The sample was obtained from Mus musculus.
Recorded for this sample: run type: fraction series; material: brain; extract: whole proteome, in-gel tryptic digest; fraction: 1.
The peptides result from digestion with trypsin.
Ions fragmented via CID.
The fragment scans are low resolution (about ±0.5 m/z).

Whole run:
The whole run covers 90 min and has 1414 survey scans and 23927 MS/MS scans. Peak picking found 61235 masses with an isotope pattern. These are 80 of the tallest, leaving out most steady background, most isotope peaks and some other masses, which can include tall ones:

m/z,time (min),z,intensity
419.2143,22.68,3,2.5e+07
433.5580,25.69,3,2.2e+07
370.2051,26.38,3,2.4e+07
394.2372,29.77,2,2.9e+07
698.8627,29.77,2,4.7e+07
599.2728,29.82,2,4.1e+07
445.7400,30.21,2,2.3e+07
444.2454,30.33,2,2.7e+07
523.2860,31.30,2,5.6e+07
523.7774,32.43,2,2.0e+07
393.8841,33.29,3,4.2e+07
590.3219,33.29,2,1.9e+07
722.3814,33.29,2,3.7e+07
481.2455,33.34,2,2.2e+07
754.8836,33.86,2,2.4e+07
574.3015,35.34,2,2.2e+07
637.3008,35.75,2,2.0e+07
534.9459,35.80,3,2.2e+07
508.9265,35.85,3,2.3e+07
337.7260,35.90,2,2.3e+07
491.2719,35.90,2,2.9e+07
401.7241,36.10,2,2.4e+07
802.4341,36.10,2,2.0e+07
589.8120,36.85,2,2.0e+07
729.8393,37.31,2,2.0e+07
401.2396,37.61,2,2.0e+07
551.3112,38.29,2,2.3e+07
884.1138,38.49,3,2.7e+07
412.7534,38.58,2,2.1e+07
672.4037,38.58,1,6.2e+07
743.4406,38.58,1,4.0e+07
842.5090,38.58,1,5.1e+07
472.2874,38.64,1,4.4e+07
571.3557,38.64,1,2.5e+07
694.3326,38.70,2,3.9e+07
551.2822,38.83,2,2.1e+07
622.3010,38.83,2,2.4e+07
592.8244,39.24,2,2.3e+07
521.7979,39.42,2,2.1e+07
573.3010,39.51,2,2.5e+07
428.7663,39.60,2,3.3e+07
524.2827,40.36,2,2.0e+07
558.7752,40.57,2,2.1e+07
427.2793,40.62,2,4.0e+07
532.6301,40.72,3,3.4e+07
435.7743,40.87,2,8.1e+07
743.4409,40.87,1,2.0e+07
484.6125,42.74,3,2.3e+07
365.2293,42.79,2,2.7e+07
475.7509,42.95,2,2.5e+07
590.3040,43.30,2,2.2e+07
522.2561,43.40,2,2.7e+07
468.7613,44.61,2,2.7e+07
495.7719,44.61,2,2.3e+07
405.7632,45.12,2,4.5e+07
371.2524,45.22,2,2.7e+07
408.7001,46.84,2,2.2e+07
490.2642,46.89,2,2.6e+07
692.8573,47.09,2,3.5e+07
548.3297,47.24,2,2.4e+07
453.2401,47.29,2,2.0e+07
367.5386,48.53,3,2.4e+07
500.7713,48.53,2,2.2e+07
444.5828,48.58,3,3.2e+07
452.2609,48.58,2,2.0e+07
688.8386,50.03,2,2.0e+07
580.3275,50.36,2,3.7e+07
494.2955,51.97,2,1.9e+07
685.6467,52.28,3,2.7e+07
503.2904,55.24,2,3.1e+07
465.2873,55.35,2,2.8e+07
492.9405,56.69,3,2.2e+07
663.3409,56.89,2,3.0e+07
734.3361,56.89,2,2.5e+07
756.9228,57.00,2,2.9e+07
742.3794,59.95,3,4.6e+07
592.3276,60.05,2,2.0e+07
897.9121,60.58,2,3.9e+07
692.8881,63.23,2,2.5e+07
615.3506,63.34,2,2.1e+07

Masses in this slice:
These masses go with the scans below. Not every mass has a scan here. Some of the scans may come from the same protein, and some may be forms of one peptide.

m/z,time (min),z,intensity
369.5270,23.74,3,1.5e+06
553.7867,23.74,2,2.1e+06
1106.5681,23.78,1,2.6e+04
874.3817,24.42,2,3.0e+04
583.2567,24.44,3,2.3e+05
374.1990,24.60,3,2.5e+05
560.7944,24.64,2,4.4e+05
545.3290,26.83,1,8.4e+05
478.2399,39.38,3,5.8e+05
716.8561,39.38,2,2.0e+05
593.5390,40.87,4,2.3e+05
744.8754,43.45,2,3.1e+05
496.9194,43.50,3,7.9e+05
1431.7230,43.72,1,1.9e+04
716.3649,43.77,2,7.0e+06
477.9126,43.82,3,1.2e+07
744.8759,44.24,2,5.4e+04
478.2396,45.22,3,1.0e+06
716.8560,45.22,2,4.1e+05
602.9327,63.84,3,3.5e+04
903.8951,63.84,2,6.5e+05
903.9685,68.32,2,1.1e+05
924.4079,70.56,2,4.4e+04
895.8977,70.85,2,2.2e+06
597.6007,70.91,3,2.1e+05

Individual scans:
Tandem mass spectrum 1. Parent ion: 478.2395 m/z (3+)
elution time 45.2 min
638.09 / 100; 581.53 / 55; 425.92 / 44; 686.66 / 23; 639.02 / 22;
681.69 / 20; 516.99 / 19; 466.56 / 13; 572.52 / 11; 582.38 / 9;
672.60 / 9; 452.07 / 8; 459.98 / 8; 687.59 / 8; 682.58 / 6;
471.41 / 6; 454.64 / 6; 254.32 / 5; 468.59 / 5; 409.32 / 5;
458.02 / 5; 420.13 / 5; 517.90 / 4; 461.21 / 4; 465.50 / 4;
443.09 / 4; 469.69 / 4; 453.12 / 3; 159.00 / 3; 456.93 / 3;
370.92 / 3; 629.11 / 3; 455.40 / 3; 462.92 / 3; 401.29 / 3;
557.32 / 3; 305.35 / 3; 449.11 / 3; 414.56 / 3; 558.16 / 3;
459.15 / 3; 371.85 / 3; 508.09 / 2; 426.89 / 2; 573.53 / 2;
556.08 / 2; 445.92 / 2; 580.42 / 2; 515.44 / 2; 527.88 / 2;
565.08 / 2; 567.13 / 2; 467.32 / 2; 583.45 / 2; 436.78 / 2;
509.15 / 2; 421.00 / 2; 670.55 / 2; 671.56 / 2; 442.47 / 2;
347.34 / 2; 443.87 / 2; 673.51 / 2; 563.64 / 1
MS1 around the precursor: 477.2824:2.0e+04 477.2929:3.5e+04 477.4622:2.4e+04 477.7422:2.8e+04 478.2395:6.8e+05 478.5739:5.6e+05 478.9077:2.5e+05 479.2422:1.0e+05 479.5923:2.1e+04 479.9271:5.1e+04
Identified fragments:
420.13  y4
557.32  y5
516.99  y9^2
581.53  y10^2
638.09  y11^2
425.92  y11^3
681.69  y12^2
159.00  b2
401.29  b4
572.52  y10-18^2
672.60  y12-18^2
421.00  y4 isotope
Proposed peptide: ASLENTFIHN(+0.98)TGK (prob. 95%)

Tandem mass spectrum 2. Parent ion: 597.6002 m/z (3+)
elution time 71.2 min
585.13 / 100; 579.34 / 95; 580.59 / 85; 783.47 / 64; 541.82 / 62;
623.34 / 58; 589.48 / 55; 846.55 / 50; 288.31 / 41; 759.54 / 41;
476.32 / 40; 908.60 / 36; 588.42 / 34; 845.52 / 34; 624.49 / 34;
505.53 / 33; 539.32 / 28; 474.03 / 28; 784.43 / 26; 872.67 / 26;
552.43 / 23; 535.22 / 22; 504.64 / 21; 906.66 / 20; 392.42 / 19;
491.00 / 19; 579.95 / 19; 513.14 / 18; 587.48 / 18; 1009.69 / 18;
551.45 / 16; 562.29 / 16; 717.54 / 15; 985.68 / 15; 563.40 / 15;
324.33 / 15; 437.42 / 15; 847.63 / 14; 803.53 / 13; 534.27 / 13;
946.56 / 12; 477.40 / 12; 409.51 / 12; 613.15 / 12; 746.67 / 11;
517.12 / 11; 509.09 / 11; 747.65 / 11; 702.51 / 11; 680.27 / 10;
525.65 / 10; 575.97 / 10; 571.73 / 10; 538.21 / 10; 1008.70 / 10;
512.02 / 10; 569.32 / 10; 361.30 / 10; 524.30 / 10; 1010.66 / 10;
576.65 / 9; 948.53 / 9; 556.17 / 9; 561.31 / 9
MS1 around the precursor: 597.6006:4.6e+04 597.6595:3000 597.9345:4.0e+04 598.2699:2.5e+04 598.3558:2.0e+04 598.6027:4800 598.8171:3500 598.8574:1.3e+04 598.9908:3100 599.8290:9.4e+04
Identified fragments:
361.30  y3
476.32  y4
623.34  y5
783.47  y6
392.42  y6^2
946.56  y7
474.03  y7^2
587.48  y9^2
717.54  y11^2
845.52  b7
1008.70  b8
585.13  b9^2
477.40  y4 isotope
784.43  y6 isotope
Proposed peptide: FPLEMQVYC(+57.02)FDADR (prob. 99%)

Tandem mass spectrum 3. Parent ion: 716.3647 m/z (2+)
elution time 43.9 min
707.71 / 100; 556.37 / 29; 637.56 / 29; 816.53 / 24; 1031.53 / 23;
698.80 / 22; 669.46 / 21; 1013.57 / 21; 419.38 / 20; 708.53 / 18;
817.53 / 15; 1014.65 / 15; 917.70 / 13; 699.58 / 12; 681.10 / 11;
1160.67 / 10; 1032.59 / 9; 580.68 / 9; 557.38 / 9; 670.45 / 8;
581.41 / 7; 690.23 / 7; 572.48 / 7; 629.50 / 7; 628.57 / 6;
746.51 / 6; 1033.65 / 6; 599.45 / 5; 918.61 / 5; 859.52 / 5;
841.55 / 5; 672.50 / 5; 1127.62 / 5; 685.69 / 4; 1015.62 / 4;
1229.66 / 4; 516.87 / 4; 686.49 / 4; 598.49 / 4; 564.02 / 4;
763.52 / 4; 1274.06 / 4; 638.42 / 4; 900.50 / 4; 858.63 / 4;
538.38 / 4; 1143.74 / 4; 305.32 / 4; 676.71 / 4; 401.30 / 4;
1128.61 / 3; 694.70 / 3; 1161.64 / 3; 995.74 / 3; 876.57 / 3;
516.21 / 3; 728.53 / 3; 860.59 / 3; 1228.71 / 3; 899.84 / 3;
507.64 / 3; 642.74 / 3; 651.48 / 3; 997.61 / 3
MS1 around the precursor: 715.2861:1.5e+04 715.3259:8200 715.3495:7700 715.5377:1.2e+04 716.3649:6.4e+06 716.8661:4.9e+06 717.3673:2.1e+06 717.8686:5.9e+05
Identified fragments:
305.32  y3
419.38  y4
556.37  y5
669.46  y6
816.53  y7
917.70  y8
1031.53  y9
1160.67  y10
637.56  y11^2
681.10  y12^2
763.52  b7
876.57  b8
1013.57  b9
1127.62  b10
1228.71  b11
538.38  y5-18
651.48  y6-18
900.50  y8-17
746.51  b7-17
859.52  b8-17
707.71  precursor-18^2
557.38  y5 isotope
670.45  y6 isotope
817.53  y7 isotope
860.59  b8-17 isotope
918.61  y8 isotope
1014.65  b9 isotope
1032.59  y9 isotope
1128.61  b10 isotope
1161.64  y10 isotope
Proposed peptide: ASLENTFIHNTGK (prob. 99%)

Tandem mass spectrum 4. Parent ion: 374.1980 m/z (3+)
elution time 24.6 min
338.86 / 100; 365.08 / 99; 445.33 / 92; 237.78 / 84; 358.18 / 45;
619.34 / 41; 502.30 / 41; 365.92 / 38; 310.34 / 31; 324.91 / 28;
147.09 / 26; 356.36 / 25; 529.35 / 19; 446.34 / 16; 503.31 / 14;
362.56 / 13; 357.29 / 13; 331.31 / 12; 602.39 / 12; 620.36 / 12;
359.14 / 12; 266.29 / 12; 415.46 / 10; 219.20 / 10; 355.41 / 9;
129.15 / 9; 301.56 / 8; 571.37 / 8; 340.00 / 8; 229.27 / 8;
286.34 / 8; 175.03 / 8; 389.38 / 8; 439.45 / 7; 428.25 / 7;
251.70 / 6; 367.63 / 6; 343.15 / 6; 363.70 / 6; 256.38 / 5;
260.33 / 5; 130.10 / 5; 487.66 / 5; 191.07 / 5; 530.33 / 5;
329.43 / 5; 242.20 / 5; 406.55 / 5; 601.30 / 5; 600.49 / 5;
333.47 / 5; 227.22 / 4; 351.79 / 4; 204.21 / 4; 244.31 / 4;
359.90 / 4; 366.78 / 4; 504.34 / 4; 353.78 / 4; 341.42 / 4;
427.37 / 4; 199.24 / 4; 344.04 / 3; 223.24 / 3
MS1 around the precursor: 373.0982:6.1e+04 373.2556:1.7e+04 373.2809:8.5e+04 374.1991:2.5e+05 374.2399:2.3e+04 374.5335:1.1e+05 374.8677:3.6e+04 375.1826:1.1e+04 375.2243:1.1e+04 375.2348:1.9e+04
Identified fragments:
147.09  y1
244.31  y2
331.31  y3
445.33  y4
223.24  y4^2
619.34  y5
310.34  y5^2
415.46  y7^2
389.38  b3
502.30  b4
251.70  b4^2
338.86  b5^2
129.15  y1-18
227.22  y2-17
446.34  y4 isotope
503.31  b4 isotope
620.36  y5 isotope
Proposed peptide: KYPIC(+71.04)NSPK (prob. 90%)

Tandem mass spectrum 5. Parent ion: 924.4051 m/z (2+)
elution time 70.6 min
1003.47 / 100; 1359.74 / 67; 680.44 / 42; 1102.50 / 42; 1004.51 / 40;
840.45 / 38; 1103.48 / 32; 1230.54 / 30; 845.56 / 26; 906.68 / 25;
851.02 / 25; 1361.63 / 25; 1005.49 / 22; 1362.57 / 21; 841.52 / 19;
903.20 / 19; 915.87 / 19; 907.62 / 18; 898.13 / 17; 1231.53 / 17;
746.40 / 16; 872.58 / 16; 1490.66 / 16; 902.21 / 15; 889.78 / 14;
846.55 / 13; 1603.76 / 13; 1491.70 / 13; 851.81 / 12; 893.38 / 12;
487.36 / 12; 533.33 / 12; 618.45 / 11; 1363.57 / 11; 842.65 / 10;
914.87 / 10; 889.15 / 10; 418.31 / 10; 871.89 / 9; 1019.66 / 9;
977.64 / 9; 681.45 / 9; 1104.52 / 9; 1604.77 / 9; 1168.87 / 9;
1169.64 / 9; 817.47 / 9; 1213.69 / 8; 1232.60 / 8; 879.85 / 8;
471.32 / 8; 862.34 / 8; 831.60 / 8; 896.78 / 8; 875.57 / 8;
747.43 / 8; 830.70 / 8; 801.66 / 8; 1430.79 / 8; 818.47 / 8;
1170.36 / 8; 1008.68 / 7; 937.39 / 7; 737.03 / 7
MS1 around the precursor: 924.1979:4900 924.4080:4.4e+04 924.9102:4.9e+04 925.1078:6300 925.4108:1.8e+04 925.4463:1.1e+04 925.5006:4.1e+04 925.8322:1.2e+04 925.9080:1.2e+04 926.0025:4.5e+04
Relative to scan 2, the neutral mass is about 57.02 Da heavier. The peaks in common include that scan's b7 and b8. Moved by the same mass: scan 2's y3 to 418.31, y4 to 533.33, y5 to 680.44, y6 to 840.45, y7 to 1003.47.
Identified fragments:
418.31  y3
533.33  y4
680.44  y5
840.45  y6
1003.47  y7
1102.50  y8
1230.54  y9
1361.63  y10
1490.66  y11
1603.76  y12
851.02  y13^2
487.36  b4
618.45  b5
746.40  b6
845.56  b7
1008.68  b8
1430.79  b11
737.03  y11-18^2
817.47  a7
747.43  b6 isotope
841.52  y6 isotope
846.55  b7 isotope
1004.51  y7 isotope
1103.48  y8 isotope
1231.53  y9 isotope
1362.57  y10 isotope
1491.70  y11 isotope
1604.77  y12 isotope
Proposed peptide: FPLEMQVYC(+57.02)FDAD(+57.02)R (prob. 65%); FPLEMQVYC(+57.02)FD(+57.02)ADR (prob. 5%)
Too few site-determining ions to place the modification firmly.

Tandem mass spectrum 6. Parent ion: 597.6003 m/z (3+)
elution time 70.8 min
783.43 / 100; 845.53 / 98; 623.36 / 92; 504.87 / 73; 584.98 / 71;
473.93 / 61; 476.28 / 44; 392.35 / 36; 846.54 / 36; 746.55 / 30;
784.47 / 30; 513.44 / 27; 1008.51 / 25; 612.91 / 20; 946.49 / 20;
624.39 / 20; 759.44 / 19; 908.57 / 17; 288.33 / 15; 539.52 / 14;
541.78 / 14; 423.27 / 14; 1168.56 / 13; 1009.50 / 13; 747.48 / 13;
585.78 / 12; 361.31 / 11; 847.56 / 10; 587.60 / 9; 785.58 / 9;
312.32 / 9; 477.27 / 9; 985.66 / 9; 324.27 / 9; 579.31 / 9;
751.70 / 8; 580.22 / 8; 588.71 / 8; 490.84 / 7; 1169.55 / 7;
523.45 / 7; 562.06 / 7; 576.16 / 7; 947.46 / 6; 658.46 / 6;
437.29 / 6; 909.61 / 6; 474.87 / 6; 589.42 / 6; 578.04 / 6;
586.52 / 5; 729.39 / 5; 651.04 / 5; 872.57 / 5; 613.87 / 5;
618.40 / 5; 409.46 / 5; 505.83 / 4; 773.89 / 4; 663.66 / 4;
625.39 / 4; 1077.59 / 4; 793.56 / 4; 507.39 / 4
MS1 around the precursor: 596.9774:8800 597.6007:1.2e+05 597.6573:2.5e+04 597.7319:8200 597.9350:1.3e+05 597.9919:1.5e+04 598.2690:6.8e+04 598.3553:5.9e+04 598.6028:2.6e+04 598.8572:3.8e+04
The same precursor as scan 2 and at about the same time. Recurring here: that scan's y3, y4, y5, y6, y6^2, y7, y7^2 and y9^2.
Identified fragments:
361.31  y3
476.28  y4
623.36  y5
312.32  y5^2
783.43  y6
392.35  y6^2
946.49  y7
473.93  y7^2
523.45  y8^2
587.60  y9^2
773.89  y12^2
618.40  b5
746.55  b6
845.53  b7
423.27  b7^2
1008.51  b8
504.87  b8^2
1168.56  b9
584.98  b9^2
658.46  b10^2
751.70  b12^2
729.39  b6-17
477.27  y4 isotope
624.39  y5 isotope
747.48  b6 isotope
784.47  y6 isotope
846.54  b7 isotope
947.46  y7 isotope
1009.50  b8 isotope
1169.55  b9 isotope
Proposed peptide: FPLEMQVYC(+57.02)FDADR (prob. 99%)

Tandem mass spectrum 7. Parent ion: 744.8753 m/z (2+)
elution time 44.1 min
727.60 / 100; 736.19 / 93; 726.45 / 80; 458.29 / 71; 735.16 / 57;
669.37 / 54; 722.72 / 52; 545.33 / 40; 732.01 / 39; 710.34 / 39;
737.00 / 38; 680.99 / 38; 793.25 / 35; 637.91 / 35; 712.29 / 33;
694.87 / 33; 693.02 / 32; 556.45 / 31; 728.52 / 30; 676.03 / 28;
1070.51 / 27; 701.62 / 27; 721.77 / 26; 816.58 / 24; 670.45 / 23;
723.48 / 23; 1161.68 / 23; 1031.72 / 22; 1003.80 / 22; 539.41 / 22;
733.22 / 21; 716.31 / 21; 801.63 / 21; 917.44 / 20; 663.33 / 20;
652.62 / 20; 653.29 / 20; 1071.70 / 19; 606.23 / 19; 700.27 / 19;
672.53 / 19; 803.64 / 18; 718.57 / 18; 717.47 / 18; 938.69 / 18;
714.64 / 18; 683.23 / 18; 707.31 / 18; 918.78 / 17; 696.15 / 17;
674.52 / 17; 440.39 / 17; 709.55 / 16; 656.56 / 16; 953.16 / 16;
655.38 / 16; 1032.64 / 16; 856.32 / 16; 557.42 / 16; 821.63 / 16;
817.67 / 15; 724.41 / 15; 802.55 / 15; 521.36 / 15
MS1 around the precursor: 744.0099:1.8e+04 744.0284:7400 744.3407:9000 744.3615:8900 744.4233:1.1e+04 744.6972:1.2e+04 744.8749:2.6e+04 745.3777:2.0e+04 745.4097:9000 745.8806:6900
Identified fragments:
556.45  y5
669.37  y6
816.58  y7
917.44  y8
1031.72  y9
709.55  y12^2
458.29  b4
1070.51  b9
539.41  y5-17
440.39  b4-18
655.38  b6-18
736.19  precursor-18^2
670.45  y6 isotope
817.67  y7 isotope
1032.64  y9 isotope
1071.70  b9 isotope
Proposed peptide: ASLE(+57.02)NTFIHNTGK (prob. 35%); (+57.02)-ASLENTFIHNTGK (prob. 35%)
Too few site-determining ions to place the modification firmly.

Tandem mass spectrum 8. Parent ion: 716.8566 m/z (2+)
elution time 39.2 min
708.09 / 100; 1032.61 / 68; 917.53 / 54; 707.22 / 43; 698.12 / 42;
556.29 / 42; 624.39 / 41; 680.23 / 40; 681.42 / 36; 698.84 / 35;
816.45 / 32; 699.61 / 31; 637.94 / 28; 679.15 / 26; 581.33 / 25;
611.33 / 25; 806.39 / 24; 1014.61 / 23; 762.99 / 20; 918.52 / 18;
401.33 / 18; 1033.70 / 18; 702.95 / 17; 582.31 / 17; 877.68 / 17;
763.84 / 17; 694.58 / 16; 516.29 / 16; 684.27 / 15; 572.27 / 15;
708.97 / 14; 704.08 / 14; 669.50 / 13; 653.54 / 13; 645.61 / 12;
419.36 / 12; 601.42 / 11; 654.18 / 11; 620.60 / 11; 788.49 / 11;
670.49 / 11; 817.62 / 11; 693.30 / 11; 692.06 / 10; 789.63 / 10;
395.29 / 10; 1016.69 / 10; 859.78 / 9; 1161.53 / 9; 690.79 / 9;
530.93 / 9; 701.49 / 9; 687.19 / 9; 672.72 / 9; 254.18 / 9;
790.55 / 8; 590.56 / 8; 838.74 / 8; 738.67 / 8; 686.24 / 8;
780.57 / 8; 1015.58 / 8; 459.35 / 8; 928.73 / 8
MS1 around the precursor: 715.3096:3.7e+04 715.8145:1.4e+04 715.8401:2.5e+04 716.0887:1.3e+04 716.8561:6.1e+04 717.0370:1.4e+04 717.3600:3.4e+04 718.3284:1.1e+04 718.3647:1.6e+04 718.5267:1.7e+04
The same neutral mass as scan 1, at another charge, but 6 min earlier. A modification may sit on another residue here, which would move the fragments between the two sites. Shared peaks include that scan's b4, y10^2 and y11^2.
Identified fragments:
419.36  y4
556.29  y5
669.50  y6
816.45  y7
917.53  y8
459.35  y8^2
1032.61  y9
1161.53  y10
581.33  y10^2
637.94  y11^2
401.33  b4
516.29  b5
1014.61  b9
254.18  b3-18
708.09  precursor-18^2
817.62  y7 isotope
918.52  y8 isotope
1033.70  y9 isotope
Proposed peptide: ASLEN(+0.98)TFIHNTGK (prob. 99%)

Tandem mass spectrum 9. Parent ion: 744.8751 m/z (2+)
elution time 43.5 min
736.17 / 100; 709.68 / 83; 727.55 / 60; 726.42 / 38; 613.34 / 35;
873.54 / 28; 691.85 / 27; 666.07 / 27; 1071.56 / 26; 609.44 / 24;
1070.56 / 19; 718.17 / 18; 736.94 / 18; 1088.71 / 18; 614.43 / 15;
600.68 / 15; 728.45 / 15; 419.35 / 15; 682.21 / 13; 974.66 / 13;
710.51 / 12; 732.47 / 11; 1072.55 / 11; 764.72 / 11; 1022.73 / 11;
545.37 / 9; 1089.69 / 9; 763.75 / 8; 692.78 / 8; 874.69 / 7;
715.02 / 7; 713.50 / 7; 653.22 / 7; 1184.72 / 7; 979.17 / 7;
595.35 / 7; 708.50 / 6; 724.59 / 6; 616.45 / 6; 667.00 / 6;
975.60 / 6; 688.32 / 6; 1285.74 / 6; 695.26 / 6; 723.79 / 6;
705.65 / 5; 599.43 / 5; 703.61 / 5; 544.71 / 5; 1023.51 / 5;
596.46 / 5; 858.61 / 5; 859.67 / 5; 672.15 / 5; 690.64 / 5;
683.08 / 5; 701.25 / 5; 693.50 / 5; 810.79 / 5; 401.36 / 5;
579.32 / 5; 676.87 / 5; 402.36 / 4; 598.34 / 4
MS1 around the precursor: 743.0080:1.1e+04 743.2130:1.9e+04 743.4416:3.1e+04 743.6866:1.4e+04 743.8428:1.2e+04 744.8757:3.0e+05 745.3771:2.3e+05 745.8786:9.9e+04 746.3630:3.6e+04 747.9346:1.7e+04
Against scan 3, this peptide measures about 57.02 Da heavier. Recurring here: that scan's y4. Moved by the same mass: scan 3's b9 to 1070.56, b10 to 1184.72, b11 to 1285.74, y5 to 613.34, y6 to 726.42.
Identified fragments:
419.35  y4
613.34  y5
726.42  y6
873.54  y7
974.66  y8
1088.71  y9
609.44  y10^2
666.07  y11^2
709.68  y12^2
616.45  b6
1070.56  b9
1184.72  b10
1285.74  b11
595.35  y5-18
708.50  y6-18
1071.56  y9-17
598.34  b6-18
599.43  b6-17
858.61  b8-18
736.17  precursor-18^2
614.43  y5 isotope
874.69  y7 isotope
975.60  y8 isotope
1072.55  y9-17 isotope
1089.69  y9 isotope
Proposed peptide: ASLENTFIH(+57.02)NTGK (prob. 90%)

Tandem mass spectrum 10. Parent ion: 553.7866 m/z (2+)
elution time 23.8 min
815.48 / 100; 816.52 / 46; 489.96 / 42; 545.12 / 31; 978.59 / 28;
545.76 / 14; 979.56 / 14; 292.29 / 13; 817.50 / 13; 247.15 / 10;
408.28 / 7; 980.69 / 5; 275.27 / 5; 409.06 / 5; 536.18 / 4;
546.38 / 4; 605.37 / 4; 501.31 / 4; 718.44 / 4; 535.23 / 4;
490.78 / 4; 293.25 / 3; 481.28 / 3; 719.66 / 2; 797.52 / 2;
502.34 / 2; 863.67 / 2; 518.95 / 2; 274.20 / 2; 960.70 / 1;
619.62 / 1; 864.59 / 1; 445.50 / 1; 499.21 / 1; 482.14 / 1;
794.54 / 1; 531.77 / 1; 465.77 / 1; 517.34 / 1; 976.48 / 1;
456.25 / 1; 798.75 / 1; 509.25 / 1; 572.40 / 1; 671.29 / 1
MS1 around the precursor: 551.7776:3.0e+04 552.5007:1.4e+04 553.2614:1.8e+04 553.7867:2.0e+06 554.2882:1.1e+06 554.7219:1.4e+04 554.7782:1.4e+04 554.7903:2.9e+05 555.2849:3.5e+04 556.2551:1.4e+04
Relative to scan 4, the neutral mass is about 14.01 Da lighter. Recurring here: that scan's b4. Shifted by that mass, divided by the ion's charge: scan 4's y5 to 605.37, y7^2 to 408.28.
Identified fragments:
605.37  y5
718.44  y6
815.48  y7
408.28  y7^2
978.59  y8
489.96  y8^2
292.29  b2
502.34  b4
797.52  y7-18
275.27  b2-17
545.12  precursor-18^2
545.76  precursor-17^2
816.52  y7 isotope
979.56  y8 isotope
Proposed peptide: KYPIC(+57.02)NSPK (prob. 99%)

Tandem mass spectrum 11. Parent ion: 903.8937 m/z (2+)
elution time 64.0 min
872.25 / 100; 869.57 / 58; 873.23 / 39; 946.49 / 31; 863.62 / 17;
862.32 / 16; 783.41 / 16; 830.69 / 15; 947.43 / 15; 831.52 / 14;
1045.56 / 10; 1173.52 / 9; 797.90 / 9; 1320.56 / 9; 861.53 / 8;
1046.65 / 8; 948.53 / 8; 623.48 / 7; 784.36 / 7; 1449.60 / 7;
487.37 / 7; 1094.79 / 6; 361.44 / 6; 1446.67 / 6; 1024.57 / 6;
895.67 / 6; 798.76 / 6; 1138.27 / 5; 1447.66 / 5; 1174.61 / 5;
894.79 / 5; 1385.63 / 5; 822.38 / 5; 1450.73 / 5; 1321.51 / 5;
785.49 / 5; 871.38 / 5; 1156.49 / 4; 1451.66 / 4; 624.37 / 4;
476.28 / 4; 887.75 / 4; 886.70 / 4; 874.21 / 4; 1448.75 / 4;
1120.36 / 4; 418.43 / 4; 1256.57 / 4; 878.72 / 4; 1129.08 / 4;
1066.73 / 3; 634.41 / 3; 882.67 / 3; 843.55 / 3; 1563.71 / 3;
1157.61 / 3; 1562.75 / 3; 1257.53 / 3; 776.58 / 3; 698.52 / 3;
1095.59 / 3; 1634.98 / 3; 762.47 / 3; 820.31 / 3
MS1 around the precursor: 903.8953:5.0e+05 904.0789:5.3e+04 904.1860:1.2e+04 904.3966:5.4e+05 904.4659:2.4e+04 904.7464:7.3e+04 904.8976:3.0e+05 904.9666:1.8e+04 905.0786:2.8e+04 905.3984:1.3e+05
Compared with scan 6, the neutral mass is about 15.99 Da heavier. Recurring here: that scan's y4, y5, y6 and y7. Moved by the same mass: that scan's b5 to 634.41, b6 to 762.47, b7 to 861.53, b8 to 1024.57.
Identified fragments:
476.28  y4
623.48  y5
783.41  y6
946.49  y7
1045.56  y8
1173.52  y9
1320.56  y10
1449.60  y11
1562.75  y12
830.69  y13^2
487.37  b4
634.41  b5
762.47  b6
861.53  b7
1024.57  b8
1446.67  b11
843.55  b7-18
624.37  y5 isotope
784.36  y6 isotope
947.43  y7 isotope
1046.65  y8 isotope
1174.61  y9 isotope
1321.51  y10 isotope
1447.66  b11 isotope
1450.73  y11 isotope
1563.71  y12 isotope
Proposed peptide: FPLEM(+15.99)QVYC(+57.02)FDADR (prob. 99%)

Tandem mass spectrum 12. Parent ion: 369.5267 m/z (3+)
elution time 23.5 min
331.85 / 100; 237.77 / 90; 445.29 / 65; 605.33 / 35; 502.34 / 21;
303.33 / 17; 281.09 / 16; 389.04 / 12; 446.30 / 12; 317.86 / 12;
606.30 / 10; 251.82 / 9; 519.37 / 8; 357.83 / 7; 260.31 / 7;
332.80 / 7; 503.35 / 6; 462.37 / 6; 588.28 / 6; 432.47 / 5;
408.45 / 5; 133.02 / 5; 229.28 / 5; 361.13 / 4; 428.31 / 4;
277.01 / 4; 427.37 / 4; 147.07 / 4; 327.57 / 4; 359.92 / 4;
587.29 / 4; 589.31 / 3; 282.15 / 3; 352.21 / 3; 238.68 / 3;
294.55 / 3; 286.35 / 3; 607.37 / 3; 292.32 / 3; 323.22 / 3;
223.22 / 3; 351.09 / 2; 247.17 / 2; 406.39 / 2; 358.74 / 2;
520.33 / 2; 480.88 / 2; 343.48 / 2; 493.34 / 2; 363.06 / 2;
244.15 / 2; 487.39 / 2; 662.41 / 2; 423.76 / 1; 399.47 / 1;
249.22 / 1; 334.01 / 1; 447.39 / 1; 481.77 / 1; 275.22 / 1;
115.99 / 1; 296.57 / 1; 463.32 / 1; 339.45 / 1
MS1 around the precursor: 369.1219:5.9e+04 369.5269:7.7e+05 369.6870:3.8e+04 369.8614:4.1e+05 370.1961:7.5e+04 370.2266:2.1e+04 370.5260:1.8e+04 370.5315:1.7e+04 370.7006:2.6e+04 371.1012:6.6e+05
Same neutral mass as scan 10, at another charge and at about the same time. The peaks in common include that scan's b2, b4, y5 and y7^2.
Identified fragments:
147.07  y1
445.29  y4
223.22  y4^2
605.33  y5
303.33  y5^2
359.92  y6^2
408.45  y7^2
292.32  b2
502.34  b4
251.82  b4^2
331.85  b5^2
389.04  b6^2 or b3
446.30  y4 isotope
503.35  b4 isotope
606.30  y5 isotope
Proposed peptide: KYPIC(+57.02)NSPK (prob. 99%)

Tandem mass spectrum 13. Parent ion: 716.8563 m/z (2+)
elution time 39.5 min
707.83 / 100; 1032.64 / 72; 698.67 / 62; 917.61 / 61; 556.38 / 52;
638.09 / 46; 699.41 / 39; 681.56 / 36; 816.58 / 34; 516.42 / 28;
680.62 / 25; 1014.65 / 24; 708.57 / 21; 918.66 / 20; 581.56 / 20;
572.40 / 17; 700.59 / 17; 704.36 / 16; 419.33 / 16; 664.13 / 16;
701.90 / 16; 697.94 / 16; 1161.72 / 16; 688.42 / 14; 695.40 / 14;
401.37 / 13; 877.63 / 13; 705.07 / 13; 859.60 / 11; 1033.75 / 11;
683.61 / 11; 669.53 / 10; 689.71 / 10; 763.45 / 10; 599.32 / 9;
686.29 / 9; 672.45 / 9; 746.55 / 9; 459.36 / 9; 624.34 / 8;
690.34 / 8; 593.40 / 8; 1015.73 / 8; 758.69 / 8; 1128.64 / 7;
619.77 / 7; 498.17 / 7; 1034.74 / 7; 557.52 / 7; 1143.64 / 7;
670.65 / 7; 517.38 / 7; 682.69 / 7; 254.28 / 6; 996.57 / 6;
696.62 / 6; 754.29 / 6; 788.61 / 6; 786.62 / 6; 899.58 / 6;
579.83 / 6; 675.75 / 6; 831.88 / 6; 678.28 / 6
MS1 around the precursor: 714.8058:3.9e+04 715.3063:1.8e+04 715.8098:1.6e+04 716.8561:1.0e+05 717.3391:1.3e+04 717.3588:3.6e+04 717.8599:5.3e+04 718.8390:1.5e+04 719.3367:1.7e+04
The same precursor as scan 8 and at about the same time. The peaks in common include that scan's y6, y7, y8, y8^2, y9, y10, y10^2 and y11^2.
Identified fragments:
419.33  y4
556.38  y5
669.53  y6
816.58  y7
917.61  y8
459.36  y8^2
1032.64  y9
1161.72  y10
581.56  y10^2
638.09  y11^2
681.56  y12^2
401.37  b4
516.42  b5
877.63  b8
1014.65  b9
1128.64  b10
899.58  y8-18
1143.64  y10-18
254.28  b3-18
599.32  b6-18
746.55  b7-18
859.60  b8-18
996.57  b9-18
707.83  precursor-18^2
517.38  b5 isotope
557.52  y5 isotope
918.66  y8 isotope
1015.73  b9 isotope
1033.75  y9 isotope
Proposed peptide: ASLEN(+0.98)TFIHNTGK (prob. 99%)

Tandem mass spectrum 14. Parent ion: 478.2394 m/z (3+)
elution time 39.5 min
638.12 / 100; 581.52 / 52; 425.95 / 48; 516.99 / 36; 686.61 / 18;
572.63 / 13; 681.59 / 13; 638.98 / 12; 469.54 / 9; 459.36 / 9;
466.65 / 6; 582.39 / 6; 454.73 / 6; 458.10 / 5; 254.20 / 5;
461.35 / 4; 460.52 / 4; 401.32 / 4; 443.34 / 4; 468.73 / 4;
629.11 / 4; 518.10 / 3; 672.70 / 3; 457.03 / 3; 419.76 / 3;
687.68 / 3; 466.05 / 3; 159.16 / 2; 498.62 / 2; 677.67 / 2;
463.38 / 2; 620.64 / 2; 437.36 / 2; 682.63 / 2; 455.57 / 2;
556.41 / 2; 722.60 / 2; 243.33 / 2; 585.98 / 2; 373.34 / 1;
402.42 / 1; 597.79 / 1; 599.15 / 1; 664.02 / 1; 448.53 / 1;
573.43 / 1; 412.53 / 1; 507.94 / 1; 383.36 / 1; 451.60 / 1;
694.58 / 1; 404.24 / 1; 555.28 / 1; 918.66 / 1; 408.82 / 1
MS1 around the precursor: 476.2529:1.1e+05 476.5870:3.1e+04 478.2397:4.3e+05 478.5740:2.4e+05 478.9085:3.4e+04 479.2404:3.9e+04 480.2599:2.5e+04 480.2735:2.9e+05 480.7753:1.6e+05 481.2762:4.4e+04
Same precursor as scan 1, but 6 min earlier. A modification may sit on another residue here, which would move the fragments between the two sites. Recurring here: scan 1's b2, y9^2, y10^2, y11^2, y11^3 and y12^2.
Identified fragments:
459.36  y8^2
516.99  y9^2
581.52  y10^2
638.12  y11^2
425.95  y11^3
681.59  y12^2
454.73  y12^3
159.16  b2
254.20  b3-18
572.63  y10-18^2 or y10-17^2
Proposed peptide: ASLEN(+0.98)TFIHNTGK (prob. 85%); ASLENTFIHN(+0.98)TGK (prob. 10%)
Too few site-determining ions to place the modification firmly.

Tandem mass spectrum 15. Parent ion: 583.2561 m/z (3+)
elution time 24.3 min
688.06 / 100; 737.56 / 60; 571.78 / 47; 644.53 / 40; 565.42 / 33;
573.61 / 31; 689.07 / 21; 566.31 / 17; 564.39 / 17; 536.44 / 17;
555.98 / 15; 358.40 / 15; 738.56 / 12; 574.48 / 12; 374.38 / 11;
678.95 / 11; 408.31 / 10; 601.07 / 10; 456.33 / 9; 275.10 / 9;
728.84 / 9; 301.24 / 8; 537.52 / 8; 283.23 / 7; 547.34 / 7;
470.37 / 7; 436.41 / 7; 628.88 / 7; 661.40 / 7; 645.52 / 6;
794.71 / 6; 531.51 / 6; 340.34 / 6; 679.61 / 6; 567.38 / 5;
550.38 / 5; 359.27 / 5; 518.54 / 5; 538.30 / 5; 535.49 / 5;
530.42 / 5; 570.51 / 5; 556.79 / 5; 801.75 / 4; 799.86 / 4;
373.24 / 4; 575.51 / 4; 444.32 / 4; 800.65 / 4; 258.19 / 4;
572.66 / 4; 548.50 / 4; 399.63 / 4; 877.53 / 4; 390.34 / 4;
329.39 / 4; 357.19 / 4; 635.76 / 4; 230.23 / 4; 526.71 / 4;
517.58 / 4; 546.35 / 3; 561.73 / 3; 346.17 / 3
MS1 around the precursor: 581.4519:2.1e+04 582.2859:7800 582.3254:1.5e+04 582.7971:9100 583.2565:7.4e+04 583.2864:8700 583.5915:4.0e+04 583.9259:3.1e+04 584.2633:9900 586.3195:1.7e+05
Identified fragments:
661.40  y6
536.44  y10^2
601.07  y11^2
688.06  y13^2
374.38  b3
678.95  y13-18^2
275.10  b2 or y2
644.53  y12^2 or b12^2
737.56  y14^2 or b14^2
Proposed peptide: C(+57.02)NVSSEGSEHSLEGQK (prob. 99%)

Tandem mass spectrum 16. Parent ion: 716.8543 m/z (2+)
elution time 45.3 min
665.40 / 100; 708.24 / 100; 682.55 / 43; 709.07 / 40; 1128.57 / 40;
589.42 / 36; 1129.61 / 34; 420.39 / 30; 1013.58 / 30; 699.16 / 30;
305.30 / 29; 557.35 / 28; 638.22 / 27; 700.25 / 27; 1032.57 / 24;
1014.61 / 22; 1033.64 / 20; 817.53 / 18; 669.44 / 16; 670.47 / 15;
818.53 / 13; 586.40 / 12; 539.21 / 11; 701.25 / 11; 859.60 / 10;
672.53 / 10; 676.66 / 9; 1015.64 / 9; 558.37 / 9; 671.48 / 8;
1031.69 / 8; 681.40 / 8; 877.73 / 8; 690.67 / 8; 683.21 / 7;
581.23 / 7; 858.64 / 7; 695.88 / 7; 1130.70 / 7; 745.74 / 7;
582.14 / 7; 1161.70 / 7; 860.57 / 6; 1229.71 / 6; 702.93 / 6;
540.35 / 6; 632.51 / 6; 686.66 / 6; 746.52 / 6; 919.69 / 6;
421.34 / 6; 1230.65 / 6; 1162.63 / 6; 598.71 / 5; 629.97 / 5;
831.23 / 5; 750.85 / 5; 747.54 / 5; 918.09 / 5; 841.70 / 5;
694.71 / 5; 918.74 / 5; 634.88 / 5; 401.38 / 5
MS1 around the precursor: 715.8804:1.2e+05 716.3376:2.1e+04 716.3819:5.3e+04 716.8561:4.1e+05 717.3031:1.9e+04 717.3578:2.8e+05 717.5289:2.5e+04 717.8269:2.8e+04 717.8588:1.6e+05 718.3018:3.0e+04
The same neutral mass as scan 1, at another charge and at about the same time. Recurring here: scan 1's b4, y4, y5, y11^2 and y12^2.
Identified fragments:
305.30  y3
420.39  y4
557.35  y5
670.47  y6
817.53  y7
1032.57  y9
1161.70  y10
638.22  y11^2
681.40  y12^2
401.38  b4
1013.58  b9
1128.57  b10
1229.71  b11
672.53  y12-18^2
858.64  b8-18
859.60  b8-17
708.24  precursor-18^2
421.34  y4 isotope
558.37  y5 isotope
671.48  y6 isotope
860.57  b8-17 isotope
1033.64  y9 isotope
1129.61  b10 isotope
1162.63  y10 isotope
1230.65  b11 isotope
Proposed peptide: ASLENTFIHN(+0.98)TGK (prob. 99%)

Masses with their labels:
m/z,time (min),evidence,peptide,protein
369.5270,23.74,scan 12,KYPIC(+57.02)NSPK,Ptprz1
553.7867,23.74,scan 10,KYPIC(+57.02)NSPK,Ptprz1
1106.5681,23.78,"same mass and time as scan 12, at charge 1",KYPIC(+57.02)NSPK,Ptprz1
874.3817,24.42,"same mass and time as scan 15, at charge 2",C(+57.02)NVSSEGSEHSLEGQK,Ptprz1
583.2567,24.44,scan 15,C(+57.02)NVSSEGSEHSLEGQK,Ptprz1
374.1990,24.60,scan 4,KYPIC(+71.04)NSPK,Ptprz1
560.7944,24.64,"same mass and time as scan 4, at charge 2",KYPIC(+71.04)NSPK,Ptprz1
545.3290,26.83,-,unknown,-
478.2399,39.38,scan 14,ASLEN(+0.98)TFIHNTGK (site uncertain),Ptprz1
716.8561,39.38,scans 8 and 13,ASLEN(+0.98)TFIHNTGK,Ptprz1
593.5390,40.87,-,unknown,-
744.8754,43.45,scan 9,ASLENTFIH(+57.02)NTGK,Ptprz1
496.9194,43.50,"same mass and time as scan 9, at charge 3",ASLENTFIH(+57.02)NTGK,Ptprz1
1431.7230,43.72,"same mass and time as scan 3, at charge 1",ASLENTFIHNTGK,Ptprz1
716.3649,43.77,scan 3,ASLENTFIHNTGK,Ptprz1
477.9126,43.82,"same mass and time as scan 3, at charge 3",ASLENTFIHNTGK,Ptprz1
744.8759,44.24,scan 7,ASLE(+57.02)NTFIHNTGK (only a guess),"Ptprz1, if the peptide is right"
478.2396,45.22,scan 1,ASLENTFIHN(+0.98)TGK,Ptprz1
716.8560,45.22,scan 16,ASLENTFIHN(+0.98)TGK,Ptprz1
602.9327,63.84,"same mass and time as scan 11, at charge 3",FPLEM(+15.99)QVYC(+57.02)FDADR,Ptprz1
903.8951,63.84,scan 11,FPLEM(+15.99)QVYC(+57.02)FDADR,Ptprz1
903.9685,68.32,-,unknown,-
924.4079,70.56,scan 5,FPLEMQVYC(+57.02)FDAD(+57.02)R (uncertain),"Ptprz1, if the peptide is right"
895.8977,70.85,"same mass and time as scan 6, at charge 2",FPLEMQVYC(+57.02)FDADR,Ptprz1
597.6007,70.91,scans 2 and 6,FPLEMQVYC(+57.02)FDADR,Ptprz1

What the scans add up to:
- Scans 1, 2, 3, 4, 6, 8, 9, 10, 11, 12, 13, 14, 15 and 16: 4 peptides of Receptor-type tyrosine-protein phosphatase zeta (Ptprz1, B9EKR1). These scans cover residues 52-60, 88-100 and 133-162 of its 2312 residues. Scans 5 and 7 may belong here too.